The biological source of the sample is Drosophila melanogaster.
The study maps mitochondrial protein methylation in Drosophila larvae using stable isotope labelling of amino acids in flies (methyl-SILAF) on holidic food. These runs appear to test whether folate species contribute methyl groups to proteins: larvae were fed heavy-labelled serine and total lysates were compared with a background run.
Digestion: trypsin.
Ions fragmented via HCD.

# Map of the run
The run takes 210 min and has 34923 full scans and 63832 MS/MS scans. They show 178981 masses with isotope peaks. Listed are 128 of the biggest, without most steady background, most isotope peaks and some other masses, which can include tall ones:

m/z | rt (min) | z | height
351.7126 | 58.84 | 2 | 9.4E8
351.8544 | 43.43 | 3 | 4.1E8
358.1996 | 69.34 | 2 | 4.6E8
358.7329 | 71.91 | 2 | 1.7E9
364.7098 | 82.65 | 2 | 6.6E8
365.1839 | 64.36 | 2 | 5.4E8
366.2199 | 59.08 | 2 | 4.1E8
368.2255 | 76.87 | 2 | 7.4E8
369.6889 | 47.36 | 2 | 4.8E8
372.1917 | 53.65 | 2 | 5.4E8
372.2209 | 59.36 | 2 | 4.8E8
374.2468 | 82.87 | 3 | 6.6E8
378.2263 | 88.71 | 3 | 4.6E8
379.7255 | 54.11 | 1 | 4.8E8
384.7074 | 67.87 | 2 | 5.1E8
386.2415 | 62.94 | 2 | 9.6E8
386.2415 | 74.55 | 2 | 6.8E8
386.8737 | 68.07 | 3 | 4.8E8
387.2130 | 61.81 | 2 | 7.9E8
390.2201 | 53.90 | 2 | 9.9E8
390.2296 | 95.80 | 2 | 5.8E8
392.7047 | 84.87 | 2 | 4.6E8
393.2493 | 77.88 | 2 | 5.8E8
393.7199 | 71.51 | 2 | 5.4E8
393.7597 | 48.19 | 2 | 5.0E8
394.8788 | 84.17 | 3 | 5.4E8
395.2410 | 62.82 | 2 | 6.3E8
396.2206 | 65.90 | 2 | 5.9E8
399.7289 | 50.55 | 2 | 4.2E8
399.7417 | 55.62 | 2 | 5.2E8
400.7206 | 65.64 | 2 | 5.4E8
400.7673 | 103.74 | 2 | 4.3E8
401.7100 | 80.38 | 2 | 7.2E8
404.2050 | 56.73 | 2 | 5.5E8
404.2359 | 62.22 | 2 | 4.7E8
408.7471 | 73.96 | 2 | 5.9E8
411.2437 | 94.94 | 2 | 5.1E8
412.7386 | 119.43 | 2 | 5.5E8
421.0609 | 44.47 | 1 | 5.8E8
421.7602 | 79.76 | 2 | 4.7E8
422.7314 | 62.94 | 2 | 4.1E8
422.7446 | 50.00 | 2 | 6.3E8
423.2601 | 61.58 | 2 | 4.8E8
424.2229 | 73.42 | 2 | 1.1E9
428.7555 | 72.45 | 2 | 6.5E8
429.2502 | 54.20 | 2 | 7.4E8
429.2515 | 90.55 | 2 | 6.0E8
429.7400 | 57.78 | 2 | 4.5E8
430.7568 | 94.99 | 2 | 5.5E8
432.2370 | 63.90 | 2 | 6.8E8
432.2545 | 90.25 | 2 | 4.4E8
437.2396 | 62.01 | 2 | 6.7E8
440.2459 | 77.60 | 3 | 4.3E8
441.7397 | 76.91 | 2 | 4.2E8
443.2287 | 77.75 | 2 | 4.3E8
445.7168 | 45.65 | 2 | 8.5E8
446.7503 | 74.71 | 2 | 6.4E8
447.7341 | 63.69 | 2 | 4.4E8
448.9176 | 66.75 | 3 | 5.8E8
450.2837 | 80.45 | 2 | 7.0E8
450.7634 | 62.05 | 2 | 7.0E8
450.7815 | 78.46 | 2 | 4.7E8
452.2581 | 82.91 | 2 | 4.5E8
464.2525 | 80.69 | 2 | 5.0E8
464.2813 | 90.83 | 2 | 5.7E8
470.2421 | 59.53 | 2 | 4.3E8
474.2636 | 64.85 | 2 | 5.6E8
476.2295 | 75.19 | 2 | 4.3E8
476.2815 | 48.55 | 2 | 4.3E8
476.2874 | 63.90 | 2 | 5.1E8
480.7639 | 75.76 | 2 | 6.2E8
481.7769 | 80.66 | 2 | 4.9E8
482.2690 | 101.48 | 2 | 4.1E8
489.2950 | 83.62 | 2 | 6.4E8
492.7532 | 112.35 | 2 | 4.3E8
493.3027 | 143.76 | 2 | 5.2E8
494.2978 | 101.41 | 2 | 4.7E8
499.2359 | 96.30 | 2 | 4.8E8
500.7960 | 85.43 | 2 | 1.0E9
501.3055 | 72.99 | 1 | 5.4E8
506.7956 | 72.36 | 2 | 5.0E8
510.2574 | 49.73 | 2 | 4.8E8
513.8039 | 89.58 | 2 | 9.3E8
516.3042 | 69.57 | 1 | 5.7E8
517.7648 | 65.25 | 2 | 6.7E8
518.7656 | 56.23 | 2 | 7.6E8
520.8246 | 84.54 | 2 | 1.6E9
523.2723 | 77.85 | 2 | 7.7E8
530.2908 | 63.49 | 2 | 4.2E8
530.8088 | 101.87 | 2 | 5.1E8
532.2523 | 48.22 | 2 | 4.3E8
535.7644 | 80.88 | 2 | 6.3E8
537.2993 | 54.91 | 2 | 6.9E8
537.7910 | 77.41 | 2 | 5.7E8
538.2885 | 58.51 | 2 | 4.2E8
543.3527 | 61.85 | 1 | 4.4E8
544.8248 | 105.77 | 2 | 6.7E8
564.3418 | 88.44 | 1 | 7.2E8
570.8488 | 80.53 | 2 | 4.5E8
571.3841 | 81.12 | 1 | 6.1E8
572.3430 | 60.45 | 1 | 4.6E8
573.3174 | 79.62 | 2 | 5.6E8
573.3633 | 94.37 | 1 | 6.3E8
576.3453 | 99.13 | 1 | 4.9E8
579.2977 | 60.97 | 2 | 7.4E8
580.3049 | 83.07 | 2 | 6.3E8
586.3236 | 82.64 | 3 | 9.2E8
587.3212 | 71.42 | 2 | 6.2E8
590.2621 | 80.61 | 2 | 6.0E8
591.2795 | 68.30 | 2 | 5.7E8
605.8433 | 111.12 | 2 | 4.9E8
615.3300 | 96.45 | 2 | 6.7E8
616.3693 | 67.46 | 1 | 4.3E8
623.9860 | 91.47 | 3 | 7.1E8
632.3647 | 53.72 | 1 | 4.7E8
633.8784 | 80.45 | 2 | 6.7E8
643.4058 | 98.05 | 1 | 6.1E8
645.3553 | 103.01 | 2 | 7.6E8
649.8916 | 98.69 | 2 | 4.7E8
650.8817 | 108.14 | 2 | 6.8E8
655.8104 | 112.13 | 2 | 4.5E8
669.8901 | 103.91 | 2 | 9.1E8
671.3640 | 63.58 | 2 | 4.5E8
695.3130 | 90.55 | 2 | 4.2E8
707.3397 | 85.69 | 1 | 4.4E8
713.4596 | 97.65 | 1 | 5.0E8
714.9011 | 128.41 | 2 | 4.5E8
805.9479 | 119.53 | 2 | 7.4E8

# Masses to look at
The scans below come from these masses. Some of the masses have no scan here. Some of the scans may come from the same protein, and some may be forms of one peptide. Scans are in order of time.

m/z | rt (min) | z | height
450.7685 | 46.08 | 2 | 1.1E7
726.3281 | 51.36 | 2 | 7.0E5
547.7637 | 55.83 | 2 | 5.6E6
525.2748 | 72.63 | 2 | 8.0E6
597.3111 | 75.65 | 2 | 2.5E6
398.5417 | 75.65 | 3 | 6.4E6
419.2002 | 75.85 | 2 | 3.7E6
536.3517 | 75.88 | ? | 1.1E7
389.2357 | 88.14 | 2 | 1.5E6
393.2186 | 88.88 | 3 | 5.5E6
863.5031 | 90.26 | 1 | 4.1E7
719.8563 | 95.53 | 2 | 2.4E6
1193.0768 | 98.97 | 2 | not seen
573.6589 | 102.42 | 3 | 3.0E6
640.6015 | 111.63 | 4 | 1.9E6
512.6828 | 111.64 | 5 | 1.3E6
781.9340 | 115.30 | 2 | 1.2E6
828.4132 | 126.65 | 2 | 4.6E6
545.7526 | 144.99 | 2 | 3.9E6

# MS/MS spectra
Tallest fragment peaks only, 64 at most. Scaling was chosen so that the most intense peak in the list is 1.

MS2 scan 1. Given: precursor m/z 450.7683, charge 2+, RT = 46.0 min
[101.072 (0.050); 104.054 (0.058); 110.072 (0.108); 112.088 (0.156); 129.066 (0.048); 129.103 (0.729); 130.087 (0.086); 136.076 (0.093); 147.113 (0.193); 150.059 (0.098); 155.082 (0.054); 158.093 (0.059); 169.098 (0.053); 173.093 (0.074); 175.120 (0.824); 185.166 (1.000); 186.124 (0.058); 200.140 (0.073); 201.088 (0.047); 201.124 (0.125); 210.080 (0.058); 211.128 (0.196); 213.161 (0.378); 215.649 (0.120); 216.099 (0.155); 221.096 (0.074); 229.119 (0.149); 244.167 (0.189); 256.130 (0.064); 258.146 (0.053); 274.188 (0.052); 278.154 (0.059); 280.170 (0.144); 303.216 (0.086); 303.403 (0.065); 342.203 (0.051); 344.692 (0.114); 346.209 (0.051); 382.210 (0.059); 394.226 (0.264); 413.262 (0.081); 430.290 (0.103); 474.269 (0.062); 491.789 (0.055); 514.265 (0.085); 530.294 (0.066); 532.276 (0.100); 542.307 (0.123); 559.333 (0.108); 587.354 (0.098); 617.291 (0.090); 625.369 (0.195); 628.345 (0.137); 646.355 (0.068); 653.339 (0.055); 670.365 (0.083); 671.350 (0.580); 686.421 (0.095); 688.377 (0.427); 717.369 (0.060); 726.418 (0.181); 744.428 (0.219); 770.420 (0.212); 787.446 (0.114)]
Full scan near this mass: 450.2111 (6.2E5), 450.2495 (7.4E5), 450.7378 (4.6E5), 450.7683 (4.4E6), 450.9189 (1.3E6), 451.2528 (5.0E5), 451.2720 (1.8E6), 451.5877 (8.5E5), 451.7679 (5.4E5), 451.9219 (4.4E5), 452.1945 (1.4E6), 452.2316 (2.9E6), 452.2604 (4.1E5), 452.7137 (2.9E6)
Fragment annotation: 112.088 -> imm. R-NH3; 158.093 -> y1-NH3; 175.120 -> y1; 185.166 -> a2; 201.124 -> int(VE-CO); 213.161 -> b2; 229.119 -> int(VE); 280.170 -> y4²⁺; 342.203 -> b3; 344.692 -> y5²⁺; 394.226 -> y6²⁺; 413.262 -> y3-NH3; 430.290 -> y3; 514.265 -> int(EEVR); 542.307 -> y4-NH3; 559.333 -> y4; 670.365 -> y5-H2O; 671.350 -> y5-NH3; 688.377 -> y5; 726.418 -> b6; 770.420 -> y6-NH3; 787.446 -> y6
Top hit: LVEEVRR [99%]

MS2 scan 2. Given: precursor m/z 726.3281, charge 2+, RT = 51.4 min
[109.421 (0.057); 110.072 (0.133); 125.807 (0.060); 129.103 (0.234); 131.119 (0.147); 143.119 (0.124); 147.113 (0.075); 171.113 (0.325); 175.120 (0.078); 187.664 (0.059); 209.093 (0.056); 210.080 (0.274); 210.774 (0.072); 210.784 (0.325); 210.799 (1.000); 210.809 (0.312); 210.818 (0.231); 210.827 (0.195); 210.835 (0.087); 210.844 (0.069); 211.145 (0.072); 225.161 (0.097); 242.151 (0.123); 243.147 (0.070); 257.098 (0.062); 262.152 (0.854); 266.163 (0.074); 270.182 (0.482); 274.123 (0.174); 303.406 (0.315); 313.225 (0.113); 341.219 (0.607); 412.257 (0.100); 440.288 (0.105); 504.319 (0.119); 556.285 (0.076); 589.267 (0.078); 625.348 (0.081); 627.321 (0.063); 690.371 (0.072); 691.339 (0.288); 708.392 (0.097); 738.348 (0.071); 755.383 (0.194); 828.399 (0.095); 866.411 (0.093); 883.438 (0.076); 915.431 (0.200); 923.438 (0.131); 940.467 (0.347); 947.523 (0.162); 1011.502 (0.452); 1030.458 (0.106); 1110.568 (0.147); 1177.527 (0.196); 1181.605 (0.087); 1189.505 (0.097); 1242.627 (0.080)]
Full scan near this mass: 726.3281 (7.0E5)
Fragment annotation: 110.072 -> imm. H; 175.120 -> y1; 262.152 -> y2; 274.123 -> b2; 589.267 -> y10²⁺; 691.339 -> y6; 828.399 -> y7; 915.431 -> y8; 1030.458 -> y9; 1177.527 -> y10; 1189.505 -> b10
Top hit: IC[Carbamidomethyl]FDSHGEKDSR at M+1 [99%]

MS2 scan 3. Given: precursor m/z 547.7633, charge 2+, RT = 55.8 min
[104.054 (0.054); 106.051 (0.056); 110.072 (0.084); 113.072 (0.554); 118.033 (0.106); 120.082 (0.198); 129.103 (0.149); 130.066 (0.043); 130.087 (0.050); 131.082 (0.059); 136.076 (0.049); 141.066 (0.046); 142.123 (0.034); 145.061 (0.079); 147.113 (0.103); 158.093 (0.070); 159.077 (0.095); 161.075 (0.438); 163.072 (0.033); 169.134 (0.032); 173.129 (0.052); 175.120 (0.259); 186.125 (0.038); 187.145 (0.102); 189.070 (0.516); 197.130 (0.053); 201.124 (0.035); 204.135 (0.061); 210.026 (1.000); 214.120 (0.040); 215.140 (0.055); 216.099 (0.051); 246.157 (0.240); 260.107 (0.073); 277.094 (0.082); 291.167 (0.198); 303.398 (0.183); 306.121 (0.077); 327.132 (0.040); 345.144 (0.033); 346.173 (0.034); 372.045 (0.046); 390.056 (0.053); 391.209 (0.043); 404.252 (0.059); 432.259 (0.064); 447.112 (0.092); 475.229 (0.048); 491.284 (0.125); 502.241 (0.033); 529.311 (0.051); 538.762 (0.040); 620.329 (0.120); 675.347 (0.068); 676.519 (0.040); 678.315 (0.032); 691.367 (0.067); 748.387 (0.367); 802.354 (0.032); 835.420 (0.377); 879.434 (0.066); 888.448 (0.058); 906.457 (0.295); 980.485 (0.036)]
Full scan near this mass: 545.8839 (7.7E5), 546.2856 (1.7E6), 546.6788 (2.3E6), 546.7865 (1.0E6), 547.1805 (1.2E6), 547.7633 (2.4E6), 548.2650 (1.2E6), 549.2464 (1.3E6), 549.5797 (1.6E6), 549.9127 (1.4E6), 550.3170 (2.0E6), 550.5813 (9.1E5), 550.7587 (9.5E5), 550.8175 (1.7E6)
Fragment annotation: 104.054 -> imm. M; 129.103 -> y1-H2O; 130.087 -> y1-NH3; 147.113 -> y1; 161.075 -> a2; 186.125 -> y2-H2O; 189.070 -> b2; 204.135 -> y2; 216.099 -> int(ASG); 260.107 -> b3; 291.167 -> y3; 345.144 -> int(SGAE); 404.252 -> y4; 491.284 -> y5; 538.762 -> precursor-H2O²⁺; 620.329 -> y6; 691.367 -> y7; 748.387 -> y8; 835.420 -> y9; 888.448 -> y10-H2O; 906.457 -> y10
Top hit: GMASGAESISGK [99%]

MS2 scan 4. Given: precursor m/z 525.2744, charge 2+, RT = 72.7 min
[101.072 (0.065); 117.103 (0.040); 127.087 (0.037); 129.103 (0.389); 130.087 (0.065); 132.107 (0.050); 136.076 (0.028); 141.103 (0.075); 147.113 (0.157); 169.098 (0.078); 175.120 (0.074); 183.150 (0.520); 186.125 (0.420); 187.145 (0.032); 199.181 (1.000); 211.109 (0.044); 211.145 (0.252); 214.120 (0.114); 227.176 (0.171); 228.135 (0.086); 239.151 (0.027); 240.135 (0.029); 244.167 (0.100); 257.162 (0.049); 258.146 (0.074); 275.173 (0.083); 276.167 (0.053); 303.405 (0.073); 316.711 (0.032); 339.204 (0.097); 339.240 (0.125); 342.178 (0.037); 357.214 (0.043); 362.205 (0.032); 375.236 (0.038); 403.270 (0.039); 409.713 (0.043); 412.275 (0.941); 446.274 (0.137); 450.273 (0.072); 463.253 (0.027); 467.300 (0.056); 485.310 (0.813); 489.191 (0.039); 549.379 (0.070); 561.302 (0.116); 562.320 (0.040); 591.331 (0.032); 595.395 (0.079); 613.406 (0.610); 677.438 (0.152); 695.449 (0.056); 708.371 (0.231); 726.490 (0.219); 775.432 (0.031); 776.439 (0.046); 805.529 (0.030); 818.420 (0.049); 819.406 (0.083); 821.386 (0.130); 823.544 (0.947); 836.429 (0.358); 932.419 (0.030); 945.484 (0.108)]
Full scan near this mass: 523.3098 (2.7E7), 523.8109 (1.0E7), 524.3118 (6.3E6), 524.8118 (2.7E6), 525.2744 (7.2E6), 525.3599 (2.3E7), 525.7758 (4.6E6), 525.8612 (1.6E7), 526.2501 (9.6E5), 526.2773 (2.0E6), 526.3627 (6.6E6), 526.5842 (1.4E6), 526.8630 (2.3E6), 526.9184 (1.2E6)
Fragment annotation: 101.072 -> imm. Q; 175.120 -> y1; 186.125 -> a2; 214.120 -> b2; 276.167 -> y2; 342.178 -> b3; 375.236 -> y3; 409.713 -> y7-H2O²⁺; 446.274 -> y4; 561.302 -> y5; 708.371 -> y6; 818.420 -> y7-H2O; 819.406 -> y7-NH3; 836.429 -> y7
Top hit: NVQFDAVTR [99%]

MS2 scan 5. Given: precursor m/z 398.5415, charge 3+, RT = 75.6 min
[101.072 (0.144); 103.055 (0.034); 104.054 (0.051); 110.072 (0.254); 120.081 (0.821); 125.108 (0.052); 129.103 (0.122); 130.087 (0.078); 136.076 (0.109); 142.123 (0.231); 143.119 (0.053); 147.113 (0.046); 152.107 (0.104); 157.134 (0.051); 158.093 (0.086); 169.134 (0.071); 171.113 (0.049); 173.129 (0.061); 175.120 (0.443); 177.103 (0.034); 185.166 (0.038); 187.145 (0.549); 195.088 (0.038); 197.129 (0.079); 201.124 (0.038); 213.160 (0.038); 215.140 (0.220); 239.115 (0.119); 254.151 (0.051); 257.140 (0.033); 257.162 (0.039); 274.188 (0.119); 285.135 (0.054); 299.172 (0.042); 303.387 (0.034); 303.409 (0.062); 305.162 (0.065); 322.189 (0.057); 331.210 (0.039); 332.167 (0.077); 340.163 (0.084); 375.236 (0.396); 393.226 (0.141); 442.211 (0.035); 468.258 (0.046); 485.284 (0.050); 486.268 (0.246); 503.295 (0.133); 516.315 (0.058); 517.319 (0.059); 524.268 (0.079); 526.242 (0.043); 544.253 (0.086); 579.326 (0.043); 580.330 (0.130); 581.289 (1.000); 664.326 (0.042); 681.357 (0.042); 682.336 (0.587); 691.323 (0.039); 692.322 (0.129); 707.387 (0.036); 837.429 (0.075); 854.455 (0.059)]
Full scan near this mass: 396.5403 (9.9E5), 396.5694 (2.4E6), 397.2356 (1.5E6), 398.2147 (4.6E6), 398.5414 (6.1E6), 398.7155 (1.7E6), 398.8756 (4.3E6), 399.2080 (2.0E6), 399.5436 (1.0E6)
Fragment annotation: 101.072 -> imm. Q; 110.072 -> imm. H; 120.081 -> imm. F; 158.093 -> y1-NH3; 175.120 -> y1; 257.162 -> y2-NH3; 274.188 -> y2; 340.163 -> b3; 375.236 -> y3; 485.284 -> y4-H2O; 486.268 -> y4-NH3; 503.295 -> y4; 526.242 -> b5-H2O; 544.253 -> b5; 691.323 -> b6; 707.387 -> y6; 837.429 -> y7-NH3; 854.455 -> y7
Top hit: TTHFGFQTVR [99%]

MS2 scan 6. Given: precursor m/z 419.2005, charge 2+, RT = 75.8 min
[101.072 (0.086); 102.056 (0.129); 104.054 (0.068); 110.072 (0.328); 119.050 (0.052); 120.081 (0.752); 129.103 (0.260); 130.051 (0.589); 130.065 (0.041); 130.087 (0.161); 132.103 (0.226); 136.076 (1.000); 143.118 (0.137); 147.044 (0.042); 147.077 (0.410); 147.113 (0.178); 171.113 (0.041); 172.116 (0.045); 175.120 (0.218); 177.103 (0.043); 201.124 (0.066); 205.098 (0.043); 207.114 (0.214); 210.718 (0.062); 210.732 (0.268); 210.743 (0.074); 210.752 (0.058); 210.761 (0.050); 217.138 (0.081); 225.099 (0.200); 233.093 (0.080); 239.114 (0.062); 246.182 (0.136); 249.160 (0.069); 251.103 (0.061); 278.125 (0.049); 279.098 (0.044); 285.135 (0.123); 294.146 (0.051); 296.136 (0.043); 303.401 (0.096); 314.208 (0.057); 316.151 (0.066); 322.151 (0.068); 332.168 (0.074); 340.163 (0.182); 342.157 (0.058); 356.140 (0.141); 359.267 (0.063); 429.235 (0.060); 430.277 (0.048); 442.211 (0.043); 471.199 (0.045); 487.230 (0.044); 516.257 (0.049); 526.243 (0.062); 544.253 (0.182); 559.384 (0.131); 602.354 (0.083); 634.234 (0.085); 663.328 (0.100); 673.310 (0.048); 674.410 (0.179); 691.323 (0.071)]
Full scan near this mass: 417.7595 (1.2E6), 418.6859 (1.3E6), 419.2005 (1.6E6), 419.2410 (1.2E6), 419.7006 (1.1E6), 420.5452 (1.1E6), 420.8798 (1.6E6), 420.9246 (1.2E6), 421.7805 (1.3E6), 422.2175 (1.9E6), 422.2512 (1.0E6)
Against scan 5, the neutral mass is about 356.22 Da lighter. Shared peaks include that scan's b3, b5 and b6. Shifted by that mass: scan 5's y4 to 147.077 (y1 here).
Fragment annotation: 101.072 -> imm. Q; 110.072 -> imm. H; 120.081 -> imm. F; 130.051 -> y1-NH3; 147.077 -> y1; 294.146 -> y2; 322.151 -> b3-H2O; 340.163 -> b3; 342.157 -> int(HFG); 487.230 -> b4; 516.257 -> a5; 526.243 -> b5-H2O; 544.253 -> b5; 663.328 -> a6; 673.310 -> b6-H2O; 691.323 -> b6
Top hit: TTHFGFQ [90%]

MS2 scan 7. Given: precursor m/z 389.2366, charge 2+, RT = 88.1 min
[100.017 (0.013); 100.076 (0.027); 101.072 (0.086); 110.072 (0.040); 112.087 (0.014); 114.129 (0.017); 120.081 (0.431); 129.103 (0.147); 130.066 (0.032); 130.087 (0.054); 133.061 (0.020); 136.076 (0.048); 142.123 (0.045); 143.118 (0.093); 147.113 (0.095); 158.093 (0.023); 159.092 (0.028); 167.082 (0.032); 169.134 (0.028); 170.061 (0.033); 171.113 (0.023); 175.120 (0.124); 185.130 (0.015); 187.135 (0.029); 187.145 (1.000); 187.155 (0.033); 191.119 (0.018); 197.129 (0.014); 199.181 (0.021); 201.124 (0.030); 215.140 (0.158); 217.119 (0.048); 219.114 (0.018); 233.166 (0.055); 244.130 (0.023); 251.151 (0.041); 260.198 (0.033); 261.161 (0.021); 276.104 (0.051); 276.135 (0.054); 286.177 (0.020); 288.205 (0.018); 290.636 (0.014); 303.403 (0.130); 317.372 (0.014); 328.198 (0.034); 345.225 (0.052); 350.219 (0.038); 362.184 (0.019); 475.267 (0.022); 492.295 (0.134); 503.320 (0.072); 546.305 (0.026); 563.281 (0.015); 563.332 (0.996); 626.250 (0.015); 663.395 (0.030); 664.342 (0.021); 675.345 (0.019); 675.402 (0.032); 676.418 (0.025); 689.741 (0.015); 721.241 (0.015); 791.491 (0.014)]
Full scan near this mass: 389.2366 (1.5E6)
Fragment annotation: 112.087 -> imm. R-NH3; 120.081 -> imm. F; 143.118 -> int(GI-CO); 158.093 -> y1-NH3; 171.113 -> int(GI); 175.120 -> y1; 185.130 -> int(IA); 187.145 -> a2; 191.119 -> int(AF-CO); 197.129 -> b2-H2O; 215.140 -> b2; 219.114 -> int(AF); 276.135 -> int(AFG); 286.177 -> b3; 288.205 -> y2; 328.198 -> y3-NH3; 345.225 -> y3; 475.267 -> y4-NH3; 492.295 -> y4; 546.305 -> y5-NH3; 563.332 -> y5; 676.418 -> y6
Top hit: TIAFGIR [99%]

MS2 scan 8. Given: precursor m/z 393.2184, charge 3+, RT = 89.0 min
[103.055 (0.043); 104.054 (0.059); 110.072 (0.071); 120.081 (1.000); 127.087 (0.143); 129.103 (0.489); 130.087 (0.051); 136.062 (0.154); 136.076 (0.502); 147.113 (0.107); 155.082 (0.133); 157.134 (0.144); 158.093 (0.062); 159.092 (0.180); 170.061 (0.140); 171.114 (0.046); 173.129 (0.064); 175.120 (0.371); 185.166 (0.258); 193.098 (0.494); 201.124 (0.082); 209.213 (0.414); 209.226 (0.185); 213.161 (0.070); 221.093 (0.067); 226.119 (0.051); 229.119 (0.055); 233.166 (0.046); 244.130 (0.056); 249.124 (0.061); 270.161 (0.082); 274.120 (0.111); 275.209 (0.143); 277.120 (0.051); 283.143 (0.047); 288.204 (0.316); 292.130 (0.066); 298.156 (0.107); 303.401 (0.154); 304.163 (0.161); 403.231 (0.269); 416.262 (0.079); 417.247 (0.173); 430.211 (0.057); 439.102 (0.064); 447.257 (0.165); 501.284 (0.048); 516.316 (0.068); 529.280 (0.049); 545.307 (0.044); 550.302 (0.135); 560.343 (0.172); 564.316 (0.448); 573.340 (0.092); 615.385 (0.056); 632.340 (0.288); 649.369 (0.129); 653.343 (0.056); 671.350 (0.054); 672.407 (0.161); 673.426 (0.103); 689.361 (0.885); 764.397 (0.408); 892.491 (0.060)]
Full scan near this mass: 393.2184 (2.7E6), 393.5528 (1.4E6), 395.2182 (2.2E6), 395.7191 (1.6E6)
Fragment annotation: 120.081 -> imm. F; 158.093 -> y1-NH3; 159.092 -> imm. W; 175.120 -> y1; 304.163 -> y2; 403.231 -> y3; 430.211 -> int(WKD); 501.284 -> a4; 529.280 -> b4; 550.302 -> y4; 632.340 -> y5-NH3; 649.369 -> y5; 764.397 -> y6; 892.491 -> y7
Top hit: VWKDVFVER [99%]

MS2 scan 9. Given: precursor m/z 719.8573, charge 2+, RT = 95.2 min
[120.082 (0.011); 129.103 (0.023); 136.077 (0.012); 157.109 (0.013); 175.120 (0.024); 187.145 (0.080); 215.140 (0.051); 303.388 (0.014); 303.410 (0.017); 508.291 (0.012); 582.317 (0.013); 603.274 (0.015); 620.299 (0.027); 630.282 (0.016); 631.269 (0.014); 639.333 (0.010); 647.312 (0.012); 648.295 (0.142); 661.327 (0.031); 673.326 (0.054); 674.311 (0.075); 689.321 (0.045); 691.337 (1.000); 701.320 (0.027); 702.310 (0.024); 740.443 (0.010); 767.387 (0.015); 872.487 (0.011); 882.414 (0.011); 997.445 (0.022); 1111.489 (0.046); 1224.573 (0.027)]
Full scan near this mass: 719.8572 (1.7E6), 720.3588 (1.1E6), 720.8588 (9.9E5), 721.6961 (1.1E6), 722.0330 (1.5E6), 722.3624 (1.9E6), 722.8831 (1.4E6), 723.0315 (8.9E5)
Fragment annotation: 136.077 -> imm. Y; 157.109 -> y1-H2O; 175.120 -> y1; 187.145 -> a2; 215.140 -> b2; 508.291 -> y4; 639.333 -> y5; 767.387 -> y6; 882.414 -> y7; 997.445 -> y8; 1111.489 -> y9; 1224.573 -> y10
Top hit: TLLNDDQMYAVR [99%]

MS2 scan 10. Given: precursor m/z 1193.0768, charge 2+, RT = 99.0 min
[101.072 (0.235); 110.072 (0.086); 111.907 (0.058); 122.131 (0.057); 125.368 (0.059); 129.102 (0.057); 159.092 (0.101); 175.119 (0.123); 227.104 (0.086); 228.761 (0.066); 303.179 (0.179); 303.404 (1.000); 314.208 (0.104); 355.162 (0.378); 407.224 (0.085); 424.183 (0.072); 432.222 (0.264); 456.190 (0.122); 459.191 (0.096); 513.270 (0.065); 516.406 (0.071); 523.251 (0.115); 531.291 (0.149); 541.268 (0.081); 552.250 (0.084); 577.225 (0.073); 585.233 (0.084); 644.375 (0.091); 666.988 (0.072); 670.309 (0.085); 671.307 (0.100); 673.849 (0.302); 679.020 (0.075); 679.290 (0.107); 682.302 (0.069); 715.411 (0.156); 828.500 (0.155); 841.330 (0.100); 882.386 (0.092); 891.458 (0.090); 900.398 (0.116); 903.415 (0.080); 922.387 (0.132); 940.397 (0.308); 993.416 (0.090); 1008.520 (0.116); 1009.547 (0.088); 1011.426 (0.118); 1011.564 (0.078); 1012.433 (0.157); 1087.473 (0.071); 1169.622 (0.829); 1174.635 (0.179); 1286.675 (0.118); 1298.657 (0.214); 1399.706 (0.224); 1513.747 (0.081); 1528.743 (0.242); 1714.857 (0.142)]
Fragment annotation: 101.072 -> imm. Q; 175.119 -> y1; 303.179 -> y2; 355.162 -> int(QPE); 432.222 -> y3; 531.291 -> y4; 541.268 -> int(PEQSV); 644.375 -> y5; 670.309 -> int(PEQSVE); 671.307 -> b6; 715.411 -> y6; 828.500 -> y7; 1169.622 -> y10; 1298.657 -> y11; 1399.706 -> y12; 1528.743 -> y13; 1714.857 -> y15
Top hit: STQPEQSVETEPEDIALVEQR [99%]

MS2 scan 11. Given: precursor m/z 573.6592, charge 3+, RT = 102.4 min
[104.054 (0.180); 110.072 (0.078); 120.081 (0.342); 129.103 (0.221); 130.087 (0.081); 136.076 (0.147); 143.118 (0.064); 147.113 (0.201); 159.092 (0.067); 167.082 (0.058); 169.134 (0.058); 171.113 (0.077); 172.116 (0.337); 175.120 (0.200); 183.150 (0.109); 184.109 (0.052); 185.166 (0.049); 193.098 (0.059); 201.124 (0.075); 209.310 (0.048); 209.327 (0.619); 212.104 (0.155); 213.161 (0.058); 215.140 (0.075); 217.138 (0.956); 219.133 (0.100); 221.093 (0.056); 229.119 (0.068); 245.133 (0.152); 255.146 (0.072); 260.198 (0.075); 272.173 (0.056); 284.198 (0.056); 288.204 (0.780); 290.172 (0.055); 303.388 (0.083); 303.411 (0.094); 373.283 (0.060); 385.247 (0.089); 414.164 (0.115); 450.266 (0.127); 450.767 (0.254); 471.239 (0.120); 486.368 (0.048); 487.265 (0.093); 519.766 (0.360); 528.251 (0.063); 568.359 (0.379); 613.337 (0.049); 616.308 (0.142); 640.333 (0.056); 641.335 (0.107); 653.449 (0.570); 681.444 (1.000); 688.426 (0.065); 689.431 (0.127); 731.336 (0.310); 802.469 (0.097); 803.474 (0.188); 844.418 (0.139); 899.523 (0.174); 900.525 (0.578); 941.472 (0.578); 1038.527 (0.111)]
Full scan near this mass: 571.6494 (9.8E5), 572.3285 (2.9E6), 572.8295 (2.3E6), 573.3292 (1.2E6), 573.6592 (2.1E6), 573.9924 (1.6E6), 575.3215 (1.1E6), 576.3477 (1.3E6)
Fragment annotation: 175.120 -> y1; 255.146 -> y2-NH3; 272.173 -> y2; 284.198 -> int(LLG); 471.239 -> y8²⁺; 487.265 -> y4; 519.766 -> y9²⁺; 568.359 -> b5; 616.308 -> y5; 653.449 -> a6; 681.444 -> b6; 731.336 -> y6; 844.418 -> y7; 941.472 -> y8; 1038.527 -> y9
Top hit: RQLLGLPPLDESQPR [99%]

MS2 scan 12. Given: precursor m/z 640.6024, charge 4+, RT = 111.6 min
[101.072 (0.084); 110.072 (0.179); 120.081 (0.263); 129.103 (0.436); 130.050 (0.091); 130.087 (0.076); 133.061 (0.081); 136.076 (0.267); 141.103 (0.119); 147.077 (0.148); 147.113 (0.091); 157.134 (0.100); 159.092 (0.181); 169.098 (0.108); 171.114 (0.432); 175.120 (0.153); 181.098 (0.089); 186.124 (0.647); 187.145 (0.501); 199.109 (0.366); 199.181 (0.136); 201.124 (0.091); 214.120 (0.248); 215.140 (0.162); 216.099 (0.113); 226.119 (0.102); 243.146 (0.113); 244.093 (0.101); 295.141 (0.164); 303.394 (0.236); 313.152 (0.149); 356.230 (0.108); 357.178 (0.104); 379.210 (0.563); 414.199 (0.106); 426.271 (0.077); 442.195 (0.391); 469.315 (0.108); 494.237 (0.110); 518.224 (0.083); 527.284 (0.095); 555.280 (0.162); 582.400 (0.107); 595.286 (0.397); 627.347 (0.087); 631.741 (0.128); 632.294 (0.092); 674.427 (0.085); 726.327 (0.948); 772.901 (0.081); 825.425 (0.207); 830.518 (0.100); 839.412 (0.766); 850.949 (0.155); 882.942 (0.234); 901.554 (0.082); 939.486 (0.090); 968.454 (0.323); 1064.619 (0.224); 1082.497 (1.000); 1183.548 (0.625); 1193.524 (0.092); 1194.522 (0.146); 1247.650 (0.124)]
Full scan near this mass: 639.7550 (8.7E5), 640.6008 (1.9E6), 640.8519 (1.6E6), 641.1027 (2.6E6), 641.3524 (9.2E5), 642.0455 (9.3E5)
Fragment annotation: 101.072 -> imm. Q; 110.072 -> imm. H; 129.103 -> y1-H2O; 130.087 -> y1-NH3; 136.076 -> imm. Y; 147.113 -> y1; 159.092 -> imm. W; 186.124 -> a2; 214.120 -> b2; 627.347 -> y5; 882.942 -> y14²⁺; 939.486 -> y15²⁺; 1247.650 -> y10
Top hit: NVLLNKLPYQEPHSWIHLTEK [90%]

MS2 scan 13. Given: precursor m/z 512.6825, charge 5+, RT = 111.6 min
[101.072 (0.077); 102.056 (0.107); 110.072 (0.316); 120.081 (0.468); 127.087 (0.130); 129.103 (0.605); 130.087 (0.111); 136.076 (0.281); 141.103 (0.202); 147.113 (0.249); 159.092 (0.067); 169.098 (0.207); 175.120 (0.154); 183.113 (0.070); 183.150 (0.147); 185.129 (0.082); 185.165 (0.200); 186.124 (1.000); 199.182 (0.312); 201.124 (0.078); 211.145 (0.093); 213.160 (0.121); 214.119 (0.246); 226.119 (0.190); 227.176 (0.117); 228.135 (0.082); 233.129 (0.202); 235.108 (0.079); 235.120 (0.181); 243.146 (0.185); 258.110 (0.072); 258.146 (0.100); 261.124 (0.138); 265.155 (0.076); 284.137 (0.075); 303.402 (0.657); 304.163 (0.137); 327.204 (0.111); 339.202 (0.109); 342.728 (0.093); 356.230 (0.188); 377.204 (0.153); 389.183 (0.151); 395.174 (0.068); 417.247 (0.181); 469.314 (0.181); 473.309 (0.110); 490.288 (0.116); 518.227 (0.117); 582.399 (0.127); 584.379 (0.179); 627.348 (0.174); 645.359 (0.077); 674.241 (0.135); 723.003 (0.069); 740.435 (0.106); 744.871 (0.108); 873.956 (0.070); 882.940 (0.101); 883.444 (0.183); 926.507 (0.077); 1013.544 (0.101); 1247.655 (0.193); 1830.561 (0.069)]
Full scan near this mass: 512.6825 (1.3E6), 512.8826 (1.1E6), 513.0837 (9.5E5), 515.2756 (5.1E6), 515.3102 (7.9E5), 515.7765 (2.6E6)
The same neutral mass as scan 12, at another charge and at about the same time. The peaks in common include that scan's b2, y1, y5, y10 and y14²⁺.
Fragment annotation: 101.072 -> imm. Q; 102.056 -> imm. E; 110.072 -> imm. H; 129.103 -> y1-H2O; 130.087 -> y1-NH3; 136.076 -> imm. Y; 147.113 -> y1; 159.092 -> imm. W; 186.124 -> a2; 214.119 -> b2; 258.146 -> y2-H2O; 327.204 -> b3; 356.230 -> int(LNK); 377.204 -> y3; 389.183 -> int(PYQ); 469.314 -> int(LLNK); 490.288 -> y4; 518.227 -> int(PYQE); 627.348 -> y5; 740.435 -> y6; 882.940 -> y14²⁺; 883.444 -> y14²⁺ isotope; 926.507 -> y7; 1013.544 -> y8; 1247.655 -> y10
Top hit: NVLLNKLPYQEPHSWIHLTEK [99%]

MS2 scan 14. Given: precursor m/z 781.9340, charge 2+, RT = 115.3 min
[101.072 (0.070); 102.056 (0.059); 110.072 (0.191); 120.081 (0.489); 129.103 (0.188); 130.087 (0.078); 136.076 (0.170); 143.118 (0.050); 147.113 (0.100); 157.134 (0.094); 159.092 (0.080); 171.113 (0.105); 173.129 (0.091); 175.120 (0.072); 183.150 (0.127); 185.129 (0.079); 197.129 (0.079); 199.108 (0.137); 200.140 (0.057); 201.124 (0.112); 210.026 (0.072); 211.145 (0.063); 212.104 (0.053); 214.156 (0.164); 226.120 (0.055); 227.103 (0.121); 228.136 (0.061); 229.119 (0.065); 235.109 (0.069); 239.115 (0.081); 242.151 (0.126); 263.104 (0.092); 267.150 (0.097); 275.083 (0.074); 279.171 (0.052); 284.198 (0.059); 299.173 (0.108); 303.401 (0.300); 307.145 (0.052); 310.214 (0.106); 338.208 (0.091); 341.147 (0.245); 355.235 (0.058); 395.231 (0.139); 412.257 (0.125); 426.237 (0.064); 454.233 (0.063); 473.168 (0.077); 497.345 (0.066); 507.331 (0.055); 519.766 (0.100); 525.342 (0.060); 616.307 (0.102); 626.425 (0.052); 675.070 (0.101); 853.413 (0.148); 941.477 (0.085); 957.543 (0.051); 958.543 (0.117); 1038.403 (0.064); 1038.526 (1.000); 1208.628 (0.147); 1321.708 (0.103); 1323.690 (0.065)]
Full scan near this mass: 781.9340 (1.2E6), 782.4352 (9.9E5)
Against scan 11, this peptide measures about 156.10 Da lighter. Shared peaks include that scan's y1, y5, y8, y9 and y9²⁺. Moved by the same mass: that scan's b5 to 412.257 (b4 here), b6 to 525.342 (b5 here).
Fragment annotation: 101.072 -> a1; 102.056 -> imm. E; 175.120 -> y1; 214.156 -> a2; 242.151 -> b2; 284.198 -> int(LLG); 338.208 -> b3-NH3; 355.235 -> b3; 395.231 -> b4-NH3; 412.257 -> b4; 497.345 -> a5; 507.331 -> b5-H2O; 519.766 -> y9²⁺; 525.342 -> b5; 616.307 -> y5; 941.477 -> y8; 1038.526 -> y9; 1208.628 -> y11; 1321.708 -> y12
Top hit: QLLGLPPLDESQPR [99%]

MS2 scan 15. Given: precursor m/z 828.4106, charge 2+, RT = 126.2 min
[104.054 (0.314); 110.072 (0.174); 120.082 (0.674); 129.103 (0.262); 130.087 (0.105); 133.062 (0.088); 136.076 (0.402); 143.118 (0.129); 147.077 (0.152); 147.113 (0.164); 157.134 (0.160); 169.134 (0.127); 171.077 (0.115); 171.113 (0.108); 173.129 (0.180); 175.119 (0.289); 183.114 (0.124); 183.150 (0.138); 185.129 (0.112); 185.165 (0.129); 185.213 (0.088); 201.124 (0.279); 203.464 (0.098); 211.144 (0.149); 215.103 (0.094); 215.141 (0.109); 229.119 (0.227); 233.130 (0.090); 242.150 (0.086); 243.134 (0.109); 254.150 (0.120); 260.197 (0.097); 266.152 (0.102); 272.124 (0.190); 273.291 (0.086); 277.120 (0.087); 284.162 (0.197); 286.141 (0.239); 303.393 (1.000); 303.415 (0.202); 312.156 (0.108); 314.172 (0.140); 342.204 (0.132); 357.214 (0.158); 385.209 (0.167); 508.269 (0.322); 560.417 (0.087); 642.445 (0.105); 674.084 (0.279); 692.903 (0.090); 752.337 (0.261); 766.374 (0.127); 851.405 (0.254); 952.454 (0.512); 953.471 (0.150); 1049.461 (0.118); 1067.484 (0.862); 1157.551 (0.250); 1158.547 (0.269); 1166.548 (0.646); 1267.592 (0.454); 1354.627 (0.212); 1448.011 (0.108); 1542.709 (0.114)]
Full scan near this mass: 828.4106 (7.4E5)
Fragment annotation: 120.082 -> imm. F; 173.129 -> a2; 175.119 -> y1; 183.114 -> b2-H2O; 201.124 -> b2; 215.103 -> int(VD); 229.119 -> int(VE); 284.162 -> b3-H2O; 508.269 -> y3; 752.337 -> y5; 851.405 -> y6; 952.454 -> y7; 1049.461 -> y8-H2O; 1067.484 -> y8; 1166.548 -> y9; 1267.592 -> y10; 1354.627 -> y11; 1542.709 -> y13
Top hit: LSTSTVDTVEDFWR [90%]

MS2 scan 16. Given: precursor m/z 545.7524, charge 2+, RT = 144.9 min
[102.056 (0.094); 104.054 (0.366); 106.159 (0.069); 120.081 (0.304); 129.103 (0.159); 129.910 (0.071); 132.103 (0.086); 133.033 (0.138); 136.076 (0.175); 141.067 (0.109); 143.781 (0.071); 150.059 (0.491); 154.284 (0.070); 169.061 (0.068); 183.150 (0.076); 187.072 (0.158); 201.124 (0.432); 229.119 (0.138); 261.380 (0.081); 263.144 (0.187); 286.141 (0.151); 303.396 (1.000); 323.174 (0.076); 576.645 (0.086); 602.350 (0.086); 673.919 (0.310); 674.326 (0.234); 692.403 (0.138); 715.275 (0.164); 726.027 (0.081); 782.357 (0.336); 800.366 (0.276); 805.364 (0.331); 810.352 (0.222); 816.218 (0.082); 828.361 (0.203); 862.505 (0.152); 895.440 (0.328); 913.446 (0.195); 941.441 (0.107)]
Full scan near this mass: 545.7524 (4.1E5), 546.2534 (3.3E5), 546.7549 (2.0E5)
Fragment annotation: no ion series assigned
Top hit: no reliable match

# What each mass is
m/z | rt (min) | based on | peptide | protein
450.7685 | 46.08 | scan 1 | LVEEVRR | CRIF
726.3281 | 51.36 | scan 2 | IC[Carbamidomethyl]FDSHGEKDSR at M+1 | CRIF
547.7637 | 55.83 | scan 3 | GMASGAESISGK | Coq5
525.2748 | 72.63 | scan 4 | NVQFDAVTR | mRpS2
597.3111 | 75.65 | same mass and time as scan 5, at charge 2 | TTHFGFQTVR | Coq5
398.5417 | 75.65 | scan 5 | TTHFGFQTVR | Coq5
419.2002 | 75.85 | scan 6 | TTHFGFQ | Coq5
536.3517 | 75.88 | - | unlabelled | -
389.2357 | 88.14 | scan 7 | TIAFGIR | Coq5 (or a close relative)
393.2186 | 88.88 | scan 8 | VWKDVFVER | Coq5
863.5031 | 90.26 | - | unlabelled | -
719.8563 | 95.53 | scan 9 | TLLNDDQMYAVR | Daao2
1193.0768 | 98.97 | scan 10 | STQPEQSVETEPEDIALVEQR | mRpS2
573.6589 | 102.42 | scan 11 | RQLLGLPPLDESQPR | mRpS2
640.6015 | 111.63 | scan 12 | NVLLNKLPYQEPHSWIHLTEK | CRIF
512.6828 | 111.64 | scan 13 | NVLLNKLPYQEPHSWIHLTEK | CRIF
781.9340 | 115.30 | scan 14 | QLLGLPPLDESQPR | mRpS2
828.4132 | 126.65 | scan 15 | LSTSTVDTVEDFWR | Daao2
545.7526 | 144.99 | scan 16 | unlabelled | -

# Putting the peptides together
- Scans 1, 2, 12 and 13: 3 peptides of Large ribosomal subunit protein mL64 (CRIF, Q9VP13). These scans cover residues 58-78, 97-108 and 176-182 of its 232 residues.
- Scans 3, 5, 6, 7 and 8: 5 peptides of 2-methoxy-6-polyprenyl-1,4-benzoquinol methylase, mitochondrial (Coq5, Q9VYF8). These scans cover residues 31-42, 45-54, 87-95 and 188-194 of its 301 residues. 1 of the peptides could also come from a close relative.
- Scans 4, 10, 11 and 14: 4 peptides of Small ribosomal subunit protein uS2m (mRpS2, Q8MSS7). These scans cover residues 24-44, 159-167 and 244-258 of its 264 residues.
- Scans 9 and 15: 2 peptides of D-amino acid oxidase 2, isoform A (Daao2, Q9VM80). These scans cover residues 100-113 and 199-210 of its 341 residues.